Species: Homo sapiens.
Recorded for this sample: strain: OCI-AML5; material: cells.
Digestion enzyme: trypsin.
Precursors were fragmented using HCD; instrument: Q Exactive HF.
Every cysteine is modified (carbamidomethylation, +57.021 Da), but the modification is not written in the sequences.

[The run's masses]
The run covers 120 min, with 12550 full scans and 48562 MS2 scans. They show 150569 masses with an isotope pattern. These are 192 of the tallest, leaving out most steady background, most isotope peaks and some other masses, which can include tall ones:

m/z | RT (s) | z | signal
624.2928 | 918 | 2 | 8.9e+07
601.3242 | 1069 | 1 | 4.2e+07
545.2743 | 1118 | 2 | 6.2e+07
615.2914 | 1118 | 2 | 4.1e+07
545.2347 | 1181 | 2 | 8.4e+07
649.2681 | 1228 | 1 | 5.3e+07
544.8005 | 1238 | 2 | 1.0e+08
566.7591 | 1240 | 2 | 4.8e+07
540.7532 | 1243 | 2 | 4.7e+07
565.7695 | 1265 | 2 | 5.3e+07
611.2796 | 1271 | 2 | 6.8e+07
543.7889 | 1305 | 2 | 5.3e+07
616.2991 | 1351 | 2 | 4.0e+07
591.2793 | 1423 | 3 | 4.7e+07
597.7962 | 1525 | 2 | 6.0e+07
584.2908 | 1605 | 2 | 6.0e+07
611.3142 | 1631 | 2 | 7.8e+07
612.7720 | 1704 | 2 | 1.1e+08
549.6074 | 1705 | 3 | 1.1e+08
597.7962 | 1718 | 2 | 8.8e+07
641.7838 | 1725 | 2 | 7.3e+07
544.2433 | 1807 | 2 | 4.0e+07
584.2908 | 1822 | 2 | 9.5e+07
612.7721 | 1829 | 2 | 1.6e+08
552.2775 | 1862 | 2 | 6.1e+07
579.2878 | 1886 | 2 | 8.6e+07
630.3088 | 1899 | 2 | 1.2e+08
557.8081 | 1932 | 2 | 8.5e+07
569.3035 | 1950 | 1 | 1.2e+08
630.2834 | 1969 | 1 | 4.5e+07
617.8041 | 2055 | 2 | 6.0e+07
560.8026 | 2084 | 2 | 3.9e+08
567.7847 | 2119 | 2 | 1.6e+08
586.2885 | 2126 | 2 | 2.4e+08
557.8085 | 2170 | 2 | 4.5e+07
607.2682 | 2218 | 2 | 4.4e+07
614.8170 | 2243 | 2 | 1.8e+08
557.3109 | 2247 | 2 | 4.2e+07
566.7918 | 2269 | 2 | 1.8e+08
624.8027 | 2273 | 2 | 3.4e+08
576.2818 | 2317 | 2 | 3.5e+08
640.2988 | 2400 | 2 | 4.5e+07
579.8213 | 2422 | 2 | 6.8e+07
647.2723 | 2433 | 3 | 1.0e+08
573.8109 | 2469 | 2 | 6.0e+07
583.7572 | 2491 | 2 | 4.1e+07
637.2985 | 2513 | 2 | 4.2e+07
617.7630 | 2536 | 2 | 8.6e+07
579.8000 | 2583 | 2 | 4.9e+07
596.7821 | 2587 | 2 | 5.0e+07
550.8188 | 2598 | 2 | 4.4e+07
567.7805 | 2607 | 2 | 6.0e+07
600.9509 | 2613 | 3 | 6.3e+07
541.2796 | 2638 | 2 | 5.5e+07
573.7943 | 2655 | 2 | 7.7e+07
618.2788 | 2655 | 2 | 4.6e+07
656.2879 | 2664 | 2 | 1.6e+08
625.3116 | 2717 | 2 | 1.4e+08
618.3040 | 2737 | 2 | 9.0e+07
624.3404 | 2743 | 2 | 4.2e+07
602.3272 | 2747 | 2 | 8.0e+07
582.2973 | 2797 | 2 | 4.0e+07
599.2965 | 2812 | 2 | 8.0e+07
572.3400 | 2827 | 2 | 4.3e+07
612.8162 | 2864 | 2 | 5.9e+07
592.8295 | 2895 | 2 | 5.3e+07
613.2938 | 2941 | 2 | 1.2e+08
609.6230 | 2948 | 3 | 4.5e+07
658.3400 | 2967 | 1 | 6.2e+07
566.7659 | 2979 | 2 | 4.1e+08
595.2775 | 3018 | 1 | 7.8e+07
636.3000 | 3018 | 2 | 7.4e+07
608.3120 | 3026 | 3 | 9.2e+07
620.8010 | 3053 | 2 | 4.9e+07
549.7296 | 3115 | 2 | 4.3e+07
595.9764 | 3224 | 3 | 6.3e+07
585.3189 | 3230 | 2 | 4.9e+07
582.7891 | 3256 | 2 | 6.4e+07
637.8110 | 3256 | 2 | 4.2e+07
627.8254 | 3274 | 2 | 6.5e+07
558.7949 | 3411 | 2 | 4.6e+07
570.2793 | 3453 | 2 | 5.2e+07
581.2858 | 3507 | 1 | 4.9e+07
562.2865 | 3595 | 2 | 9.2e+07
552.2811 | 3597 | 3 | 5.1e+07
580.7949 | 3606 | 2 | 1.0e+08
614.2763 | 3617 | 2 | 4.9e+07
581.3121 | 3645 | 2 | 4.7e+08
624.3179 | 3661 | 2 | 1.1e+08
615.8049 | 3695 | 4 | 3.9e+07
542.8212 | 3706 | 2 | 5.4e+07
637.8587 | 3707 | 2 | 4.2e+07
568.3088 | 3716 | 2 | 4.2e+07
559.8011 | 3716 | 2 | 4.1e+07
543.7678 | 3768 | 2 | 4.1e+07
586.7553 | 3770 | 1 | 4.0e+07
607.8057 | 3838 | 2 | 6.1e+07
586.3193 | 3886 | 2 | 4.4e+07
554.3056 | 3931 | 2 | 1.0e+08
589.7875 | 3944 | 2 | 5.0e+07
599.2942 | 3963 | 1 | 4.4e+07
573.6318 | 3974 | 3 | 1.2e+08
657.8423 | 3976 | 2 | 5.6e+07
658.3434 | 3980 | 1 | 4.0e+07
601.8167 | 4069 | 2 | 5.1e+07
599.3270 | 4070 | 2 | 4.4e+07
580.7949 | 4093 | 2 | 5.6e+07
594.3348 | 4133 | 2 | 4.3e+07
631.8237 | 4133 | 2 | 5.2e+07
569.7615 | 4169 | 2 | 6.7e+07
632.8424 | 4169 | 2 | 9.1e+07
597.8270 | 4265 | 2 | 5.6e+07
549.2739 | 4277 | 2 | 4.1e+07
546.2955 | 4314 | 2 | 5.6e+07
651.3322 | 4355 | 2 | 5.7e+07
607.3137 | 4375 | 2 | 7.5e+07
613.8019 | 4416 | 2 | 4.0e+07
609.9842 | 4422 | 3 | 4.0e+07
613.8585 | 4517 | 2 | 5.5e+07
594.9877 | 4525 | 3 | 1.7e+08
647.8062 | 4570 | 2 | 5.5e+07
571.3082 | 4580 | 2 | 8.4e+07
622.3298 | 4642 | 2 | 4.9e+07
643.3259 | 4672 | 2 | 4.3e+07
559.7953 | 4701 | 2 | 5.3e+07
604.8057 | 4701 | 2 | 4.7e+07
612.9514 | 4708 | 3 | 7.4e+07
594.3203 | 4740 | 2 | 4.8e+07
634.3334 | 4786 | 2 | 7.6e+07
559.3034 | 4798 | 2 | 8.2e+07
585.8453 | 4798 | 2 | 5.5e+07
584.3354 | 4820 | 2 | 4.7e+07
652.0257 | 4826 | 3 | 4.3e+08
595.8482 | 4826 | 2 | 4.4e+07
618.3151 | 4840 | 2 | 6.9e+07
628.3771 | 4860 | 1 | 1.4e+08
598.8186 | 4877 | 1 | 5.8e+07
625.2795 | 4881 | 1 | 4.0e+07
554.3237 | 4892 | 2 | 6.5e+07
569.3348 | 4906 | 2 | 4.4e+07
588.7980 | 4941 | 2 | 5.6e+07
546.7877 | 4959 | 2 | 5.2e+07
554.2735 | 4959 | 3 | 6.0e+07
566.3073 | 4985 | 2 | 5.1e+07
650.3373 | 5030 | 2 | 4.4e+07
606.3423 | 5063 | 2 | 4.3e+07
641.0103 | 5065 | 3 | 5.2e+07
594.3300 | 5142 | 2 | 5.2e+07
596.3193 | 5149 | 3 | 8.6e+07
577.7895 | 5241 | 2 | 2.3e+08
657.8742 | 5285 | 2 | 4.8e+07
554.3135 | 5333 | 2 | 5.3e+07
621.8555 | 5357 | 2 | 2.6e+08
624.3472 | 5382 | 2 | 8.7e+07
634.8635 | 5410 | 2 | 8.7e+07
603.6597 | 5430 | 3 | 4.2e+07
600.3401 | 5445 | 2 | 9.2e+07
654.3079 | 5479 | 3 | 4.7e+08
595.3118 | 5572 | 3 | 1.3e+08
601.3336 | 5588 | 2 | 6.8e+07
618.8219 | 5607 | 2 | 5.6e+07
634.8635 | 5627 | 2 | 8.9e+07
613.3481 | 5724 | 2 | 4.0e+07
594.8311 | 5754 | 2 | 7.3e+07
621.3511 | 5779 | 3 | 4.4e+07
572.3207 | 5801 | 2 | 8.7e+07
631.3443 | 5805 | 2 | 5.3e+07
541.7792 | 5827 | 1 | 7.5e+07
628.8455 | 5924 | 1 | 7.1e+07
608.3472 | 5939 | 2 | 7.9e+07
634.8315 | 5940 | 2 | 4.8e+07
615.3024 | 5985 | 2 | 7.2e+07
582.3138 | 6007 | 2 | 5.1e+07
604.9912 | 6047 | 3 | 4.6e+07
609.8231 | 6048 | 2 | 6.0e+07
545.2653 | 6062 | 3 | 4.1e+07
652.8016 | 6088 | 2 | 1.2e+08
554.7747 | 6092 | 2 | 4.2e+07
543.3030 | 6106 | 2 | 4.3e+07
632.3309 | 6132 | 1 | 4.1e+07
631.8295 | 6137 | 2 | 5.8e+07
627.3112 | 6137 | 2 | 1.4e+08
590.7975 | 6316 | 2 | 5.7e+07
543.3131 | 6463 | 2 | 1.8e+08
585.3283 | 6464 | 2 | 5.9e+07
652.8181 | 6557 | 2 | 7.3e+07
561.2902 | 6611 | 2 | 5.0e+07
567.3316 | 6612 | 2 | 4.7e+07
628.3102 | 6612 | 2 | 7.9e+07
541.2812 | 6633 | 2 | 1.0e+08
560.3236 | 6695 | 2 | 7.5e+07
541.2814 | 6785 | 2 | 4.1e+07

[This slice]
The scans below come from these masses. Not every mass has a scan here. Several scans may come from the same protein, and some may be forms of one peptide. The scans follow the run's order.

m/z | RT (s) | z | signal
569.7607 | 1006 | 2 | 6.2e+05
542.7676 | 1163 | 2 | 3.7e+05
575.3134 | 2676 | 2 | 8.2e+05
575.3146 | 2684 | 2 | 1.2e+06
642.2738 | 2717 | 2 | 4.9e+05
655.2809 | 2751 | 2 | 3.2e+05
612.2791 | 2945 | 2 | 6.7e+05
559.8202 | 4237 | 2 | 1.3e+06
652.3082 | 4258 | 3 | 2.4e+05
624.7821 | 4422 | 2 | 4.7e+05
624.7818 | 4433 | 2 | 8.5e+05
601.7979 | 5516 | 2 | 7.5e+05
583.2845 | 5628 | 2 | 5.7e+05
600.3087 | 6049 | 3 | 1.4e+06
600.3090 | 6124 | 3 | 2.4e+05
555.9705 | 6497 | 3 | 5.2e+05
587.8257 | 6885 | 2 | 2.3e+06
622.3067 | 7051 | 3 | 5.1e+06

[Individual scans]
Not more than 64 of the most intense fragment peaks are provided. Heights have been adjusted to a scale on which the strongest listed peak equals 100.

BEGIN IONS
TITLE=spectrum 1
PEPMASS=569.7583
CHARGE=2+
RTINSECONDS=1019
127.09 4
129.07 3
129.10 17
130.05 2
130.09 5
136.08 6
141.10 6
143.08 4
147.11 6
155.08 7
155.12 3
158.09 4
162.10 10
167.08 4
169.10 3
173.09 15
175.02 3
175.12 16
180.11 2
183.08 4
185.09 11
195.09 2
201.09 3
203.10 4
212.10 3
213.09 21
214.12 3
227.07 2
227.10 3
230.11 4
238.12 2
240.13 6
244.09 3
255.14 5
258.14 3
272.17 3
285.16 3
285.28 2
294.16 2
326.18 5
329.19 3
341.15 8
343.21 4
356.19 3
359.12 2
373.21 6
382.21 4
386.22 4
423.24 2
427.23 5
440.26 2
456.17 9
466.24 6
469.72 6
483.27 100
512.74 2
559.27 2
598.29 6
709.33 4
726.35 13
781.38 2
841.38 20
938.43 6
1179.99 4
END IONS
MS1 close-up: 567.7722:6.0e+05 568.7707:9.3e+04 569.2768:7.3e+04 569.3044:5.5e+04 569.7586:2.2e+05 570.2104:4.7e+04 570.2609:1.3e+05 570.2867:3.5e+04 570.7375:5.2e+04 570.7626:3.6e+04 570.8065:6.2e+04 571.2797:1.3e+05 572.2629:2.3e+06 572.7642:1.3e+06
Candidates:
1. EAPDQDPGGPR (confidence 99%)
Fragment assignments: 175.12 = y1 | 272.17 = y2 | 329.19 = y3 | 386.22 = y4 | 483.27 = y5 | 598.29 = y6 | 726.35 = y7 | 841.38 = y8 | 938.43 = y9 | 469.72 = y9^2 | 201.09 = b2 | 158.09 = y1-NH3 | 255.14 = y2-NH3 | 466.24 = y5-NH3 | 709.33 = y7-NH3 | 183.08 = b2-H2O | 173.09 = a2 | 127.09 = PG-CO internal | 141.10 = AP-CO internal | 155.08 = PG internal | 169.10 = AP internal | 185.09 = PD-CO internal | 212.10 = PGG internal | 213.09 = PD internal | 244.09 = DQ internal | 341.15 = PDQ internal | 359.12 = DQD internal | 456.17 = PDQD internal

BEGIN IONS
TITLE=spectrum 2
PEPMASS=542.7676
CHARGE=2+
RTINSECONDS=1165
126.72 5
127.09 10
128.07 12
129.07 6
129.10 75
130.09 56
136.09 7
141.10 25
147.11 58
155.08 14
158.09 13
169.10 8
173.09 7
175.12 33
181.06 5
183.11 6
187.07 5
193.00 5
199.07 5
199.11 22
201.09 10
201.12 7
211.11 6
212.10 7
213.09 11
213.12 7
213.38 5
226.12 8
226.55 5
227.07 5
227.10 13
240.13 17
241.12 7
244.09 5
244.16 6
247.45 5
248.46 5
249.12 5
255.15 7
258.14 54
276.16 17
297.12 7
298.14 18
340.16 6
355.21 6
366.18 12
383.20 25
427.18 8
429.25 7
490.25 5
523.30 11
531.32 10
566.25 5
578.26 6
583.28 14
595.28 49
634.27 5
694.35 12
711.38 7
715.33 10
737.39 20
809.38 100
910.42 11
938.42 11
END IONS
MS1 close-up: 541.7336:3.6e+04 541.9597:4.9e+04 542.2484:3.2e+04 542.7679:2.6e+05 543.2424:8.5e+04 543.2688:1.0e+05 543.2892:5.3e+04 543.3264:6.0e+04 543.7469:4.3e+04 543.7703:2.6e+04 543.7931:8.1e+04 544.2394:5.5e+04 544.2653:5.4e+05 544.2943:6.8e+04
Candidates:
1. (+26)-AERPDVDEK (confidence 85%)
2. other (confidence 15%)
Fragment assignments: 147.11 = y1 | 276.16 = y2 | 490.25 = y4 | 227.10 = b2 | 383.20 = b3 | 595.28 = b5 | 298.14 = b5^2 | 694.35 = b6 | 809.38 = b7 | 938.42 = b8 | 129.10 = y1-H2O | 130.09 = y1-NH3 | 258.14 = y2-H2O | 366.18 = b3-NH3 | 199.11 = a2 | 355.21 = a3 | 910.42 = a8 | 213.09 = PD internal | 427.18 = PDVD internal

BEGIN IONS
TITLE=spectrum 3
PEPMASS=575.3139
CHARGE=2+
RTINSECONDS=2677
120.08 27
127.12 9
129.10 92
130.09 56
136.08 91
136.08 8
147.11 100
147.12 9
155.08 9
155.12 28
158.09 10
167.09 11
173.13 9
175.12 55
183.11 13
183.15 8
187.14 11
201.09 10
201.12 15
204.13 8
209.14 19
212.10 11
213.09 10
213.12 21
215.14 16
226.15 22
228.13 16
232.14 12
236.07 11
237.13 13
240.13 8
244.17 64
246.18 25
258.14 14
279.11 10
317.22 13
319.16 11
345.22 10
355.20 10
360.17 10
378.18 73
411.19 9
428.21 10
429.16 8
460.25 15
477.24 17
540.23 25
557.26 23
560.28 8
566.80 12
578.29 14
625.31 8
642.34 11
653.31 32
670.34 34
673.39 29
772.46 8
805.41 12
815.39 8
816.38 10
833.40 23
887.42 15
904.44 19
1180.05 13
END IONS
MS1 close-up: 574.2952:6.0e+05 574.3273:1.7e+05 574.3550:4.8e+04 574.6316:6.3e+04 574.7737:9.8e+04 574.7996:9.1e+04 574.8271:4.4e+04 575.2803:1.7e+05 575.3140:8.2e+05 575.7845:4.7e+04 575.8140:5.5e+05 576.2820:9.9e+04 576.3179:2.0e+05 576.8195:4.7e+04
Candidates:
1. (+26)-KGTDELYAVK (confidence 85%)
2. other (confidence 15%)
Fragment assignments: 147.11 = y1 | 246.18 = y2 | 317.22 = y3 | 155.12 = b1 | 428.21 = b4 | 557.26 = b5 | 670.34 = b6 | 833.40 = b7 | 904.44 = b8 | 129.10 = y1-H2O | 130.09 = y1-NH3 | 411.19 = b4-NH3 | 540.23 = b5-NH3 | 653.31 = b6-NH3 | 815.39 = b7-H2O | 816.38 = b7-NH3 | 887.42 = b8-NH3 | 127.12 = a1 | 642.34 = a6 | 805.41 = a7 | 566.80 = precursor-NH3^2 | 136.08 = imm Y

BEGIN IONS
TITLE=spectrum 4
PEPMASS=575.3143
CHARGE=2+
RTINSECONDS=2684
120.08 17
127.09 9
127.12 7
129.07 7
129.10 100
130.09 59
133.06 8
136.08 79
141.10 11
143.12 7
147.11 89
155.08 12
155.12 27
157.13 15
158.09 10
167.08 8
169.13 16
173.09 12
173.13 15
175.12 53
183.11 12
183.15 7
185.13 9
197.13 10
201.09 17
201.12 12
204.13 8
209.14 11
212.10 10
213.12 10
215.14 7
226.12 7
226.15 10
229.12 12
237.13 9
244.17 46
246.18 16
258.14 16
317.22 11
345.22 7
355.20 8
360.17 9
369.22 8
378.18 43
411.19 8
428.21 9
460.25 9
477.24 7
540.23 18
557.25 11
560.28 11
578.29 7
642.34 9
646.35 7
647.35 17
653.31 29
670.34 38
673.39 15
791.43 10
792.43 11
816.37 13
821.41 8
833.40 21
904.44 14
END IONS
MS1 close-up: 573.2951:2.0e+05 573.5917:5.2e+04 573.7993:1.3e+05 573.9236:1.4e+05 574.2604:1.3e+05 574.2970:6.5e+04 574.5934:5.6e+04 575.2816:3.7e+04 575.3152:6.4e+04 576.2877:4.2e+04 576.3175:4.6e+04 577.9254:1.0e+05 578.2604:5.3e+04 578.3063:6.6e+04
The same precursor as scan 3 and at about the same time. Recurring here: that scan's b4, b5, b6, b7, b8, y1, y2 and y3.
Candidates:
1. (+26)-KGTDELYAVK (confidence 80%)
2. other (confidence 20%)
Fragment assignments: 147.11 = y1 | 246.18 = y2 | 317.22 = y3 | 155.12 = b1 | 428.21 = b4 | 557.25 = b5 | 670.34 = b6 | 833.40 = b7 | 904.44 = b8 | 129.10 = y1-H2O | 130.09 = y1-NH3 | 411.19 = b4-NH3 | 540.23 = b5-NH3 | 653.31 = b6-NH3 | 816.37 = b7-NH3 | 127.12 = a1 | 642.34 = a6 | 136.08 = imm Y

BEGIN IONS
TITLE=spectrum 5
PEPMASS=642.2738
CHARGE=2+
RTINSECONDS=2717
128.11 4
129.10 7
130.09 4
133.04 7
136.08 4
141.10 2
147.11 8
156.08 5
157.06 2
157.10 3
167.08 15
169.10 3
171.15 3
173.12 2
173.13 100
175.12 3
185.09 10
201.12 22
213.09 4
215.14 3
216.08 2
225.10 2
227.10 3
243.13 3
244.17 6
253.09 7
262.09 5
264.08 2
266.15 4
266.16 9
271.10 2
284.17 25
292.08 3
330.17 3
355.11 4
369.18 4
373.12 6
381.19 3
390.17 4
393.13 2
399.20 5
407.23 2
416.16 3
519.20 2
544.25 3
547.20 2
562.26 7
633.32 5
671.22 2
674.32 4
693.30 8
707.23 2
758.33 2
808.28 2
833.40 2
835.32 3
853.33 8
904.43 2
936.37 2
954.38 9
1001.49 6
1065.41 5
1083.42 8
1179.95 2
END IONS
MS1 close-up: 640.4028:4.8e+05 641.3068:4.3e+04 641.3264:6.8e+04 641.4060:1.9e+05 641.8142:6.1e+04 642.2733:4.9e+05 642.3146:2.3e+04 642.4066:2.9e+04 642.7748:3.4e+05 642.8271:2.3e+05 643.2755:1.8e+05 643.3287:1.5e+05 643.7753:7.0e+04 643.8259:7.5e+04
Candidates:
1. SLETCMYDHK (confidence 99%)
Fragment assignments: 147.11 = y1 | 284.17 = y2 | 399.20 = y3 | 562.26 = y4 | 693.30 = y5 | 853.33 = y6 | 954.38 = y7 | 1083.42 = y8 | 201.12 = b2 | 330.17 = b3 | 129.10 = y1-H2O | 130.09 = y1-NH3 | 266.16 = y2-H2O | 381.19 = y3-H2O | 544.25 = y4-H2O | 835.32 = y6-H2O | 936.37 = y7-H2O | 1065.41 = y8-H2O | 173.13 = a2 | 215.14 = LE-CO internal | 225.10 = DH-CO internal | 243.13 = LE internal | 253.09 = DH internal | 262.09 = TC internal | 264.08 = CM-CO internal | 292.08 = CM internal | 393.13 = TCM internal | 416.16 = YDH internal | 547.20 = MYDH internal | 133.04 = imm C(cam) | 136.08 = imm Y

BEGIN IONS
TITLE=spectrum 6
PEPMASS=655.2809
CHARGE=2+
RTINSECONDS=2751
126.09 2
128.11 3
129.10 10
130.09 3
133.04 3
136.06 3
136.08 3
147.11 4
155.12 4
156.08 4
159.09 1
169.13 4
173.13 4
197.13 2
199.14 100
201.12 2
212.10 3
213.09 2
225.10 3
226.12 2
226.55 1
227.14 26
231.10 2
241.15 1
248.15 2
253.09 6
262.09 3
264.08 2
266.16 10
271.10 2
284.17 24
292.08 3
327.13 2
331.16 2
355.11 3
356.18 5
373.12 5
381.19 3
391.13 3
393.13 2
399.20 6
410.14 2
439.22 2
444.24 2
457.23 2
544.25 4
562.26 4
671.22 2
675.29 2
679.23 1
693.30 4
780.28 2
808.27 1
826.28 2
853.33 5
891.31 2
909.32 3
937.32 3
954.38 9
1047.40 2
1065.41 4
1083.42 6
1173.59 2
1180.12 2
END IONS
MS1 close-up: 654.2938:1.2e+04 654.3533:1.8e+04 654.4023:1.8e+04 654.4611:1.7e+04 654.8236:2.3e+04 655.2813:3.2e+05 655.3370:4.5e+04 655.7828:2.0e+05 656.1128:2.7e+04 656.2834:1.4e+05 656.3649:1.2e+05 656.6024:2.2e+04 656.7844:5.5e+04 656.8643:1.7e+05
Relative to scan 5, the neutral mass is about 26.01 Da heavier. Recurring here: scan 5's y1, y2, y3, y4, y5, y6, y7 and y8. Shifted by that mass: that scan's b2 to 227.14, b3 to 356.18.
Candidates:
1. (+26)-SLETCMYDHK (confidence 85%)
2. other (confidence 15%)
Fragment assignments: 147.11 = y1 | 284.17 = y2 | 399.20 = y3 | 562.26 = y4 | 693.30 = y5 | 853.33 = y6 | 954.38 = y7 | 1083.42 = y8 | 227.14 = b2 | 356.18 = b3 | 457.23 = b4 | 129.10 = y1-H2O | 130.09 = y1-NH3 | 266.16 = y2-H2O | 381.19 = y3-H2O | 544.25 = y4-H2O | 675.29 = y5-H2O | 1065.41 = y8-H2O | 439.22 = b4-H2O | 199.14 = a2 | 213.09 = ET-H2O internal | 225.10 = DH-CO internal | 231.10 = ET internal | 253.09 = DH internal | 262.09 = TC internal | 264.08 = CM-CO internal | 292.08 = CM internal | 373.12 = ETC-H2O internal | 391.13 = ETC internal | 393.13 = TCM internal | 410.14 = MYD internal | 133.04 = imm C(cam) | 136.08 = imm Y

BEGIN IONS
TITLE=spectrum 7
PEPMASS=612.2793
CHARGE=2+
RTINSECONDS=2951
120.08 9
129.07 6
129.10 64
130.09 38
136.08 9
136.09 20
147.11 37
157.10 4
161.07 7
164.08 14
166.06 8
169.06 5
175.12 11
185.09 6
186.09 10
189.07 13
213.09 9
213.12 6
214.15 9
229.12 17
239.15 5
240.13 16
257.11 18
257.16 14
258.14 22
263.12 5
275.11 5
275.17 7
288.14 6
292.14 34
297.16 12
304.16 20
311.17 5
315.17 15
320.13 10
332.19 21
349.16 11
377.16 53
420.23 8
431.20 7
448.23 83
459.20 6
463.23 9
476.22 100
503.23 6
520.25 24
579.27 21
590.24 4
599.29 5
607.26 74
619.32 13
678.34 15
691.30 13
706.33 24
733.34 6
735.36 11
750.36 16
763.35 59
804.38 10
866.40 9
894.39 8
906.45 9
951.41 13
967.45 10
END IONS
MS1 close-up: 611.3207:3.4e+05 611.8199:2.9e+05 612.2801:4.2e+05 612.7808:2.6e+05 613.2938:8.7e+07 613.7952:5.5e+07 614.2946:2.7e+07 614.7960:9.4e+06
Candidates:
1. (+26)-TEYLSNADER (confidence 35%)
2. other (confidence 65%)
Fragment assignments: 175.12 = y1 | 304.16 = y2 | 691.30 = y6 | 804.38 = y7 | 967.45 = y8 | 257.11 = b2 | 229.12 = a2 | 136.08 = imm Y

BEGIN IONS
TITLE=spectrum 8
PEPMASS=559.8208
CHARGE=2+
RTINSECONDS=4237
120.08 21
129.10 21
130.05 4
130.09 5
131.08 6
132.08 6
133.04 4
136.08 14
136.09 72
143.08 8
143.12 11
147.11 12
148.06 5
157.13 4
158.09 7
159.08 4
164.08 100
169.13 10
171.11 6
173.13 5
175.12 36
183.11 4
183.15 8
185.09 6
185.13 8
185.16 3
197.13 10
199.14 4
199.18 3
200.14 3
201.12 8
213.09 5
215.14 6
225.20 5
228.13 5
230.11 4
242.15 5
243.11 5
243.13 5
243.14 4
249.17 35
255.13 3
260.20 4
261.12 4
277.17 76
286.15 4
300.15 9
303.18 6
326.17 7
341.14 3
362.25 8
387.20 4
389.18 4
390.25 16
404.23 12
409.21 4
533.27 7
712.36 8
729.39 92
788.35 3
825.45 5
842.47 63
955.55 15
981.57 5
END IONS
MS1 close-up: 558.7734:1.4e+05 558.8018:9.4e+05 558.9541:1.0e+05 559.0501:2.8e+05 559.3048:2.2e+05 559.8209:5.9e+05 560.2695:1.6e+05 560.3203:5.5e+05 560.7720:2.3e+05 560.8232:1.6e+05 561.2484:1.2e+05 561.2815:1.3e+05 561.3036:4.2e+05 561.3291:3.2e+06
Candidates:
1. (+26)-HLLPVETQR (confidence 90%)
Fragment assignments: 175.12 = y1 | 303.18 = y2 | 404.23 = y3 | 533.27 = y4 | 729.39 = y6 | 842.47 = y7 | 955.55 = y8 | 164.08 = b1 | 277.17 = b2 | 390.25 = b3 | 158.09 = y1-NH3 | 286.15 = y2-NH3 | 387.20 = y3-NH3 | 712.36 = y6-NH3 | 825.45 = y7-NH3 | 136.09 = a1 | 249.17 = a2 | 362.25 = a3 | 169.13 = PV-CO internal | 197.13 = PV internal | 230.11 = TQ internal | 326.17 = PVE internal

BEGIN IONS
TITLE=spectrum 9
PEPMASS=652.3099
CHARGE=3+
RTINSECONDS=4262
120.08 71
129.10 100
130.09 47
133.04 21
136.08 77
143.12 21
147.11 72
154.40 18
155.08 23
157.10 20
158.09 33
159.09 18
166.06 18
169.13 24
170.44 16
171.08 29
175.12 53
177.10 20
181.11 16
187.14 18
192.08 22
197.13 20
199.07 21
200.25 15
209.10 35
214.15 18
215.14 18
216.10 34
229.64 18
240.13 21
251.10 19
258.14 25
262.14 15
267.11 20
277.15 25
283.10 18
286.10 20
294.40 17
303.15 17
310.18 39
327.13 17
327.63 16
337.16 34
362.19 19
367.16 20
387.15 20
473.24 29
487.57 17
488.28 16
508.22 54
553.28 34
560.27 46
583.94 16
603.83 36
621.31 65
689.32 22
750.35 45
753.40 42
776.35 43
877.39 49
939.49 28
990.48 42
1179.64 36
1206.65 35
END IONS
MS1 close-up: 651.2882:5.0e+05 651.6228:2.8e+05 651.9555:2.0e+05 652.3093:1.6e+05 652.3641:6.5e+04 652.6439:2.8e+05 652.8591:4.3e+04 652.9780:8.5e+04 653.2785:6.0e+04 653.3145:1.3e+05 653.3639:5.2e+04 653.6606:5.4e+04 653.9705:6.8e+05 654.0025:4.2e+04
Candidates:
1. AHQGNLESQLTSESYYK (confidence 99%)
Fragment assignments: 147.11 = y1 | 310.18 = y2 | 473.24 = y3 | 560.27 = y4 | 689.32 = y5 | 776.35 = y6 | 877.39 = y7 | 990.48 = y8 | 209.10 = b2 | 337.16 = b3 | 508.22 = b5 | 621.31 = b6 | 750.35 = b7 | 129.10 = y1-H2O | 130.09 = y1-NH3 | 367.16 = b7-NH3^2 | 181.11 = a2 | 136.08 = imm Y

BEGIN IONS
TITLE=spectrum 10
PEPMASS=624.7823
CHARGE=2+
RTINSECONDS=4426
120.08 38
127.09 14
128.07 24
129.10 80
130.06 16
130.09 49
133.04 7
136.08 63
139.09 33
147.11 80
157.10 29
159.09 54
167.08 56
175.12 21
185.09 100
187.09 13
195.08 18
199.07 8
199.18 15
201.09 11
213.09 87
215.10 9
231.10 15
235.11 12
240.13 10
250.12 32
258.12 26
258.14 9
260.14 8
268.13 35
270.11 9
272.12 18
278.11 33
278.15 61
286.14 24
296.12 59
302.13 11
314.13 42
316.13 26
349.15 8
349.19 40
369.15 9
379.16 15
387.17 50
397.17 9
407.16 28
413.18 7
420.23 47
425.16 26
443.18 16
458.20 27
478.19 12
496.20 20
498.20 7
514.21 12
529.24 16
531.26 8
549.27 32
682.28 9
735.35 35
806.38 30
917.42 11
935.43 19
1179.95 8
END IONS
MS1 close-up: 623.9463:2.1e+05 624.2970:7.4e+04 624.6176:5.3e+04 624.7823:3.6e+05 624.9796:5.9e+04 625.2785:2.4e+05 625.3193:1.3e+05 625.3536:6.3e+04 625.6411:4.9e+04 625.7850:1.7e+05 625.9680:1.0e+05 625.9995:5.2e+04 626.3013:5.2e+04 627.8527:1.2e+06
Candidates:
1. (+26)-EGTEAWEAAMK (confidence 90%)
Fragment assignments: 147.11 = y1 | 278.15 = y2 | 349.19 = y3 | 420.23 = y4 | 549.27 = y5 | 735.35 = y6 | 806.38 = y7 | 935.43 = y8 | 213.09 = b2 | 314.13 = b3 | 443.18 = b4 | 514.21 = b5 | 129.10 = y1-H2O | 130.09 = y1-NH3 | 260.14 = y2-H2O | 531.26 = y5-H2O | 917.42 = y8-H2O | 195.08 = b2-H2O | 296.12 = b3-H2O | 425.16 = b4-H2O | 496.20 = b5-H2O | 682.28 = b6-H2O | 128.07 = a1 | 185.09 = a2 | 286.14 = a3 | 201.09 = EA internal | 231.10 = TE internal | 258.12 = AW internal | 272.12 = EAA internal | 302.13 = TEA internal | 316.13 = WE internal | 369.15 = EAW-H2O internal | 387.17 = EAW internal | 458.20 = AWEA internal | 159.09 = imm W

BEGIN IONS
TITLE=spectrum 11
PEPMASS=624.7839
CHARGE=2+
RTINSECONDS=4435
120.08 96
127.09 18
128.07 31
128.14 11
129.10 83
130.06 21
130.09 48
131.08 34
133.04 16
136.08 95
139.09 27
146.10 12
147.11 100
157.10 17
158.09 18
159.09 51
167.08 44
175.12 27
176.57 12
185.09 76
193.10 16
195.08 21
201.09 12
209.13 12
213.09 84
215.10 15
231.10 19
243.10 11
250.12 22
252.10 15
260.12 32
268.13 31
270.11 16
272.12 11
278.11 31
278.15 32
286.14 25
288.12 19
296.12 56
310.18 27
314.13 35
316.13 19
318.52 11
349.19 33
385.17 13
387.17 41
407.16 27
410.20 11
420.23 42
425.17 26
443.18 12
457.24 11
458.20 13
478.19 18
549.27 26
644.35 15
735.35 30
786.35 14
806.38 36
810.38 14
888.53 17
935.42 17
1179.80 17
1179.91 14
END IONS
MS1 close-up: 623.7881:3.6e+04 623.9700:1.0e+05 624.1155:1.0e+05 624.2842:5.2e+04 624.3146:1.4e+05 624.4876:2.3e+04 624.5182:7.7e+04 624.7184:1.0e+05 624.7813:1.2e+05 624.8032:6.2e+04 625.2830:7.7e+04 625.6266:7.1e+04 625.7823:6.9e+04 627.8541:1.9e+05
Same precursor as scan 10 and at about the same time. Recurring here: that scan's y1, y2, y3, y4, y5, y6, y7 and y8.
Candidates:
1. (+26)-EGTEAWEAAMK (confidence 85%)
2. other (confidence 15%)
Fragment assignments: 147.11 = y1 | 278.15 = y2 | 349.19 = y3 | 420.23 = y4 | 549.27 = y5 | 735.35 = y6 | 806.38 = y7 | 935.42 = y8 | 213.09 = b2 | 314.13 = b3 | 443.18 = b4 | 129.10 = y1-H2O | 130.09 = y1-NH3 | 195.08 = b2-H2O | 296.12 = b3-H2O | 425.17 = b4-H2O | 128.07 = a1 | 185.09 = a2 | 286.14 = a3 | 201.09 = EA internal | 231.10 = TE internal | 270.11 = GTE-H2O internal | 272.12 = EAA internal | 288.12 = GTE internal | 316.13 = WE internal | 387.17 = EAW internal | 458.20 = AWEA internal | 159.09 = imm W

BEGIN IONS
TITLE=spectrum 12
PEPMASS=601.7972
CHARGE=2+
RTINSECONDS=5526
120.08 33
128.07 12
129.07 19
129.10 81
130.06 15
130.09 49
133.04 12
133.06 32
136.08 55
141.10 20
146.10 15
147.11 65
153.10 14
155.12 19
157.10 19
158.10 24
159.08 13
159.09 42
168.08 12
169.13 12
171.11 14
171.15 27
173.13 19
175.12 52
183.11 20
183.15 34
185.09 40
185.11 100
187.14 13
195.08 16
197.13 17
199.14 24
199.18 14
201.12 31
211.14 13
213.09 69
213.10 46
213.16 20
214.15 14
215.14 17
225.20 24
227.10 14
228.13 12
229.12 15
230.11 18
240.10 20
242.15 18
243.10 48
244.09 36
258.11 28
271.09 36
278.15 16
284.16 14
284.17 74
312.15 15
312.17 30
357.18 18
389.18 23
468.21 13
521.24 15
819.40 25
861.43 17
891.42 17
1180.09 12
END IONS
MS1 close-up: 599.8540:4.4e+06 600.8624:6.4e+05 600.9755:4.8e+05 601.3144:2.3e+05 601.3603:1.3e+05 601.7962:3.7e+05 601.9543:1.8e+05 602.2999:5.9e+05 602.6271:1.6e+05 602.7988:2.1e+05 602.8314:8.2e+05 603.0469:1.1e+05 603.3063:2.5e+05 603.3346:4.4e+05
Candidates:
1. (+26)-VWEQIDQMK (confidence 85%)
2. other (confidence 15%)
Fragment assignments: 147.11 = y1 | 278.15 = y2 | 521.24 = y4 | 891.42 = y7 | 312.17 = b2 | 129.10 = y1-H2O | 130.09 = y1-NH3 | 389.18 = y3-NH3 | 284.17 = a2 | 159.09 = imm W

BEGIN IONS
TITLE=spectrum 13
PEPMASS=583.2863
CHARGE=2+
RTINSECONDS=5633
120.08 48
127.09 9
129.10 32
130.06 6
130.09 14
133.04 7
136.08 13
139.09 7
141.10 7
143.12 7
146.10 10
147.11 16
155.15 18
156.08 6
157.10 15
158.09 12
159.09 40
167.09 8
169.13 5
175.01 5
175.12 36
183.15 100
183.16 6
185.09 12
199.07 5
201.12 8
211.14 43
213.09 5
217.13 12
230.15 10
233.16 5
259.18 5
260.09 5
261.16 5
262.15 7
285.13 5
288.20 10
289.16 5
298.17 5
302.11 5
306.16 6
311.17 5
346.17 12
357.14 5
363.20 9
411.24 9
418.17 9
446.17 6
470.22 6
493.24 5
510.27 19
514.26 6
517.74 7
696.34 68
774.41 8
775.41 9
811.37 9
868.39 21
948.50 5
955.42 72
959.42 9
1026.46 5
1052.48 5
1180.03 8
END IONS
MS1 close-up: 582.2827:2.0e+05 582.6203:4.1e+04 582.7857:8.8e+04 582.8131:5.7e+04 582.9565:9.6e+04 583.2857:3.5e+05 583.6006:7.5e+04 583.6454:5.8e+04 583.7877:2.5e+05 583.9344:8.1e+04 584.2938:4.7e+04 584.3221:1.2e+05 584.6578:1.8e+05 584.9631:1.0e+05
Candidates:
1. (+26)-LASGDWFTSR (confidence 85%)
2. other (confidence 15%)
Fragment assignments: 175.12 = y1 | 262.15 = y2 | 363.20 = y3 | 510.27 = y4 | 696.34 = y5 | 811.37 = y6 | 868.39 = y7 | 955.42 = y8 | 1026.46 = y9 | 211.14 = b2 | 298.17 = b3 | 470.22 = b5 | 158.09 = y1-NH3 | 346.17 = y3-NH3 | 493.24 = y4-NH3 | 183.15 = a2 | 260.09 = SGD internal | 302.11 = DW internal | 446.17 = SGDW internal | 120.08 = imm F | 159.09 = imm W

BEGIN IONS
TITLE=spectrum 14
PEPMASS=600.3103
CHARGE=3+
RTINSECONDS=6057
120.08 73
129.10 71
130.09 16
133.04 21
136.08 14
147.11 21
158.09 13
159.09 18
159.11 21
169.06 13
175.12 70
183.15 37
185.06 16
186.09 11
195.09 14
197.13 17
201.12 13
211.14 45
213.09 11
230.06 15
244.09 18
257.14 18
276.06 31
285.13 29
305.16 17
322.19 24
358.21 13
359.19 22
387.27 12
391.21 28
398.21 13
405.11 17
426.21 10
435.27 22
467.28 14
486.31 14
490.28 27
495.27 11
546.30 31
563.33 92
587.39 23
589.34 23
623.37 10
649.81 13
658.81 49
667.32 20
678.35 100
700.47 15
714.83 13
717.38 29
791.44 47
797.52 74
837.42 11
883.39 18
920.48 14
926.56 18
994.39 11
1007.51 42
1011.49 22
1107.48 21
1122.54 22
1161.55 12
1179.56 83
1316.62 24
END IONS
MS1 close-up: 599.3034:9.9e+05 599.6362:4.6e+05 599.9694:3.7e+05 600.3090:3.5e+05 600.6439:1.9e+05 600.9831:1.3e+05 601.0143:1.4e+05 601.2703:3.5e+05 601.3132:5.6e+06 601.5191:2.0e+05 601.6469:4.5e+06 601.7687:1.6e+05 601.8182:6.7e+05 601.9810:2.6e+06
Candidates:
1. (+26)-NLHVVFTMNPSSEGLK (confidence 35%)
2. other (confidence 65%)
Fragment assignments: 147.11 = y1 | 159.11 = y3^2 | 717.38 = y7 | 359.19 = y7^2 | 391.21 = b3 | 490.28 = b4 | 589.34 = b5 | 129.10 = y1-H2O | 130.09 = y1-NH3 | 120.08 = imm F

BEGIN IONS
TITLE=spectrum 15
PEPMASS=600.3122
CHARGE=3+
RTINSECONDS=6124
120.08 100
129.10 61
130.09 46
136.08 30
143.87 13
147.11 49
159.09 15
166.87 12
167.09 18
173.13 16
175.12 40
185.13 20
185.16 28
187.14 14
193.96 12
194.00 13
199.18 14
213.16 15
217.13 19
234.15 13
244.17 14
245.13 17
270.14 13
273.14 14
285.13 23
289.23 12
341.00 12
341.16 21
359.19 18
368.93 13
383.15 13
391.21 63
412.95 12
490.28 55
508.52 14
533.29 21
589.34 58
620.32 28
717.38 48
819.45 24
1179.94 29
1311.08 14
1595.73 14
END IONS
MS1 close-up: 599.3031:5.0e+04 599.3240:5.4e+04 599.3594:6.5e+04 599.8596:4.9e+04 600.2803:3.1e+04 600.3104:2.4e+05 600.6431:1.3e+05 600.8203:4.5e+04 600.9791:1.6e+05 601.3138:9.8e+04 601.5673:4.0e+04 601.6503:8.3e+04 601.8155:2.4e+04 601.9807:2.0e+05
Candidates:
1. (+26)-NLHVVFTMNPSSEGLK (confidence 40%)
2. other (confidence 60%)
Fragment assignments: 147.11 = y1 | 533.29 = y5 | 620.32 = y6 | 717.38 = y7 | 359.19 = y7^2 | 391.21 = b3 | 490.28 = b4 | 589.34 = b5 | 129.10 = y1-H2O | 130.09 = y1-NH3 | 819.45 = b7-H2O | 120.08 = imm F

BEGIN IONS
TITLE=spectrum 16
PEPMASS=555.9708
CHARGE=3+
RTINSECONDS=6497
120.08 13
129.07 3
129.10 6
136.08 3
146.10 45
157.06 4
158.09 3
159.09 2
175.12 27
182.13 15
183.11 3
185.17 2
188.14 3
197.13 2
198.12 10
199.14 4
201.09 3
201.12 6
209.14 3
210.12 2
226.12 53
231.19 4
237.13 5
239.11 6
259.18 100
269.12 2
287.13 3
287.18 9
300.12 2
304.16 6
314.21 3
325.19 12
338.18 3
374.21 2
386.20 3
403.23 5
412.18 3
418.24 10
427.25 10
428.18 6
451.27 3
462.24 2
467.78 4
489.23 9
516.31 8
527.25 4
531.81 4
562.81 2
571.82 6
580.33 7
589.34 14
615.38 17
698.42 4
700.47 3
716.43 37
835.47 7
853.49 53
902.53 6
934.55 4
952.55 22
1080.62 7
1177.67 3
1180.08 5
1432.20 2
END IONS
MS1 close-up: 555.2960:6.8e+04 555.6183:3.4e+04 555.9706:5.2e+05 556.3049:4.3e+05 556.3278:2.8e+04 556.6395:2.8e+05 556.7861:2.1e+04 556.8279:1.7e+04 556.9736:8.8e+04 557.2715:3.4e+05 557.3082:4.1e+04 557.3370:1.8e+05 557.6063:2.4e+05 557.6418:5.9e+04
Candidates:
1. (+26)-FLSDPQVHTVLVER (confidence 85%)
2. other (confidence 15%)
Fragment assignments: 175.12 = y1 | 304.16 = y2 | 403.23 = y3 | 516.31 = y4 | 615.38 = y5 | 716.43 = y6 | 853.49 = y7 | 427.25 = y7^2 | 952.55 = y8 | 1080.62 = y9 | 1177.67 = y10 | 589.34 = y10^2 | 287.18 = b2 | 374.21 = b3 | 489.23 = b4 | 158.09 = y1-NH3 | 287.13 = y2-NH3 | 386.20 = y3-NH3 | 698.42 = y6-H2O | 835.47 = y7-H2O | 418.24 = y7-H2O^2 | 934.55 = y8-H2O | 467.78 = y8-H2O^2 | 531.81 = y9-H2O^2 | 580.33 = y10-H2O^2 | 146.10 = a1 | 259.18 = a2 | 183.11 = LS-H2O internal | 198.12 = PQ-CO internal | 201.12 = LS internal | 209.14 = VH-CO internal | 226.12 = PQ internal | 237.13 = VH internal | 239.11 = HT internal | 300.12 = SDP internal | 314.21 = TVL internal | 325.19 = PQV internal | 338.18 = VHT internal | 428.18 = SDPQ internal | 451.27 = HTVL internal | 462.24 = PQVH internal | 120.08 = imm F

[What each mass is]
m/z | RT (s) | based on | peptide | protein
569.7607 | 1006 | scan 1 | EAPDQDPGGPR | DUS2
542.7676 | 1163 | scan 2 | (+26)-AERPDVDEK | DYNC1H1
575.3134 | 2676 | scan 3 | (+26)-KGTDELYAVK | PRKCB
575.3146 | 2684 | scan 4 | (+26)-KGTDELYAVK (uncertain) | PRKCB, if the peptide is right
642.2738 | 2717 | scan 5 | SLETCMYDHK | DYNC1H1
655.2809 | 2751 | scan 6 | (+26)-SLETCMYDHK | DYNC1H1
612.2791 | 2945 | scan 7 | (+26)-TEYLSNADER (only a guess) | DYNC1H1, if the peptide is right
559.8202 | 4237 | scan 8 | (+26)-HLLPVETQR | DYNC1H1
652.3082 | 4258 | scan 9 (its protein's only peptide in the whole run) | AHQGNLESQLTSESYYK | THAP12 (rests on one peptide)
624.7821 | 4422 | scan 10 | (+26)-EGTEAWEAAMK | DYNC1H1
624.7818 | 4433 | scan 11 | (+26)-EGTEAWEAAMK | DYNC1H1
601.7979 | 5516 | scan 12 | (+26)-VWEQIDQMK | DYNC1H1
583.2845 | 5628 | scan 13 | (+26)-LASGDWFTSR | PPP2R1B
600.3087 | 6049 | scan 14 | (+26)-NLHVVFTMNPSSEGLK (only a guess) | DYNC1H1, if the peptide is right
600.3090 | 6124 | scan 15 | (+26)-NLHVVFTMNPSSEGLK (only a guess) | DYNC1H1, if the peptide is right
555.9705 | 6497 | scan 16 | (+26)-FLSDPQVHTVLVER | DYNC1H1
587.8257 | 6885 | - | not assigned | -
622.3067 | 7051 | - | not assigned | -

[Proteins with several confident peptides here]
- Scans 2, 5, 6, 8, 10, 11, 12 and 16: 6 peptides of Cytoplasmic dynein 1 heavy chain 1 (DYNC1H1, Q14204). These scans cover residues 68-81, 541-551, 863-872, 1339-1347, 1559-1567 and 3719-3727 of its 4646 residues. Scans 7, 14 and 15 may belong here too.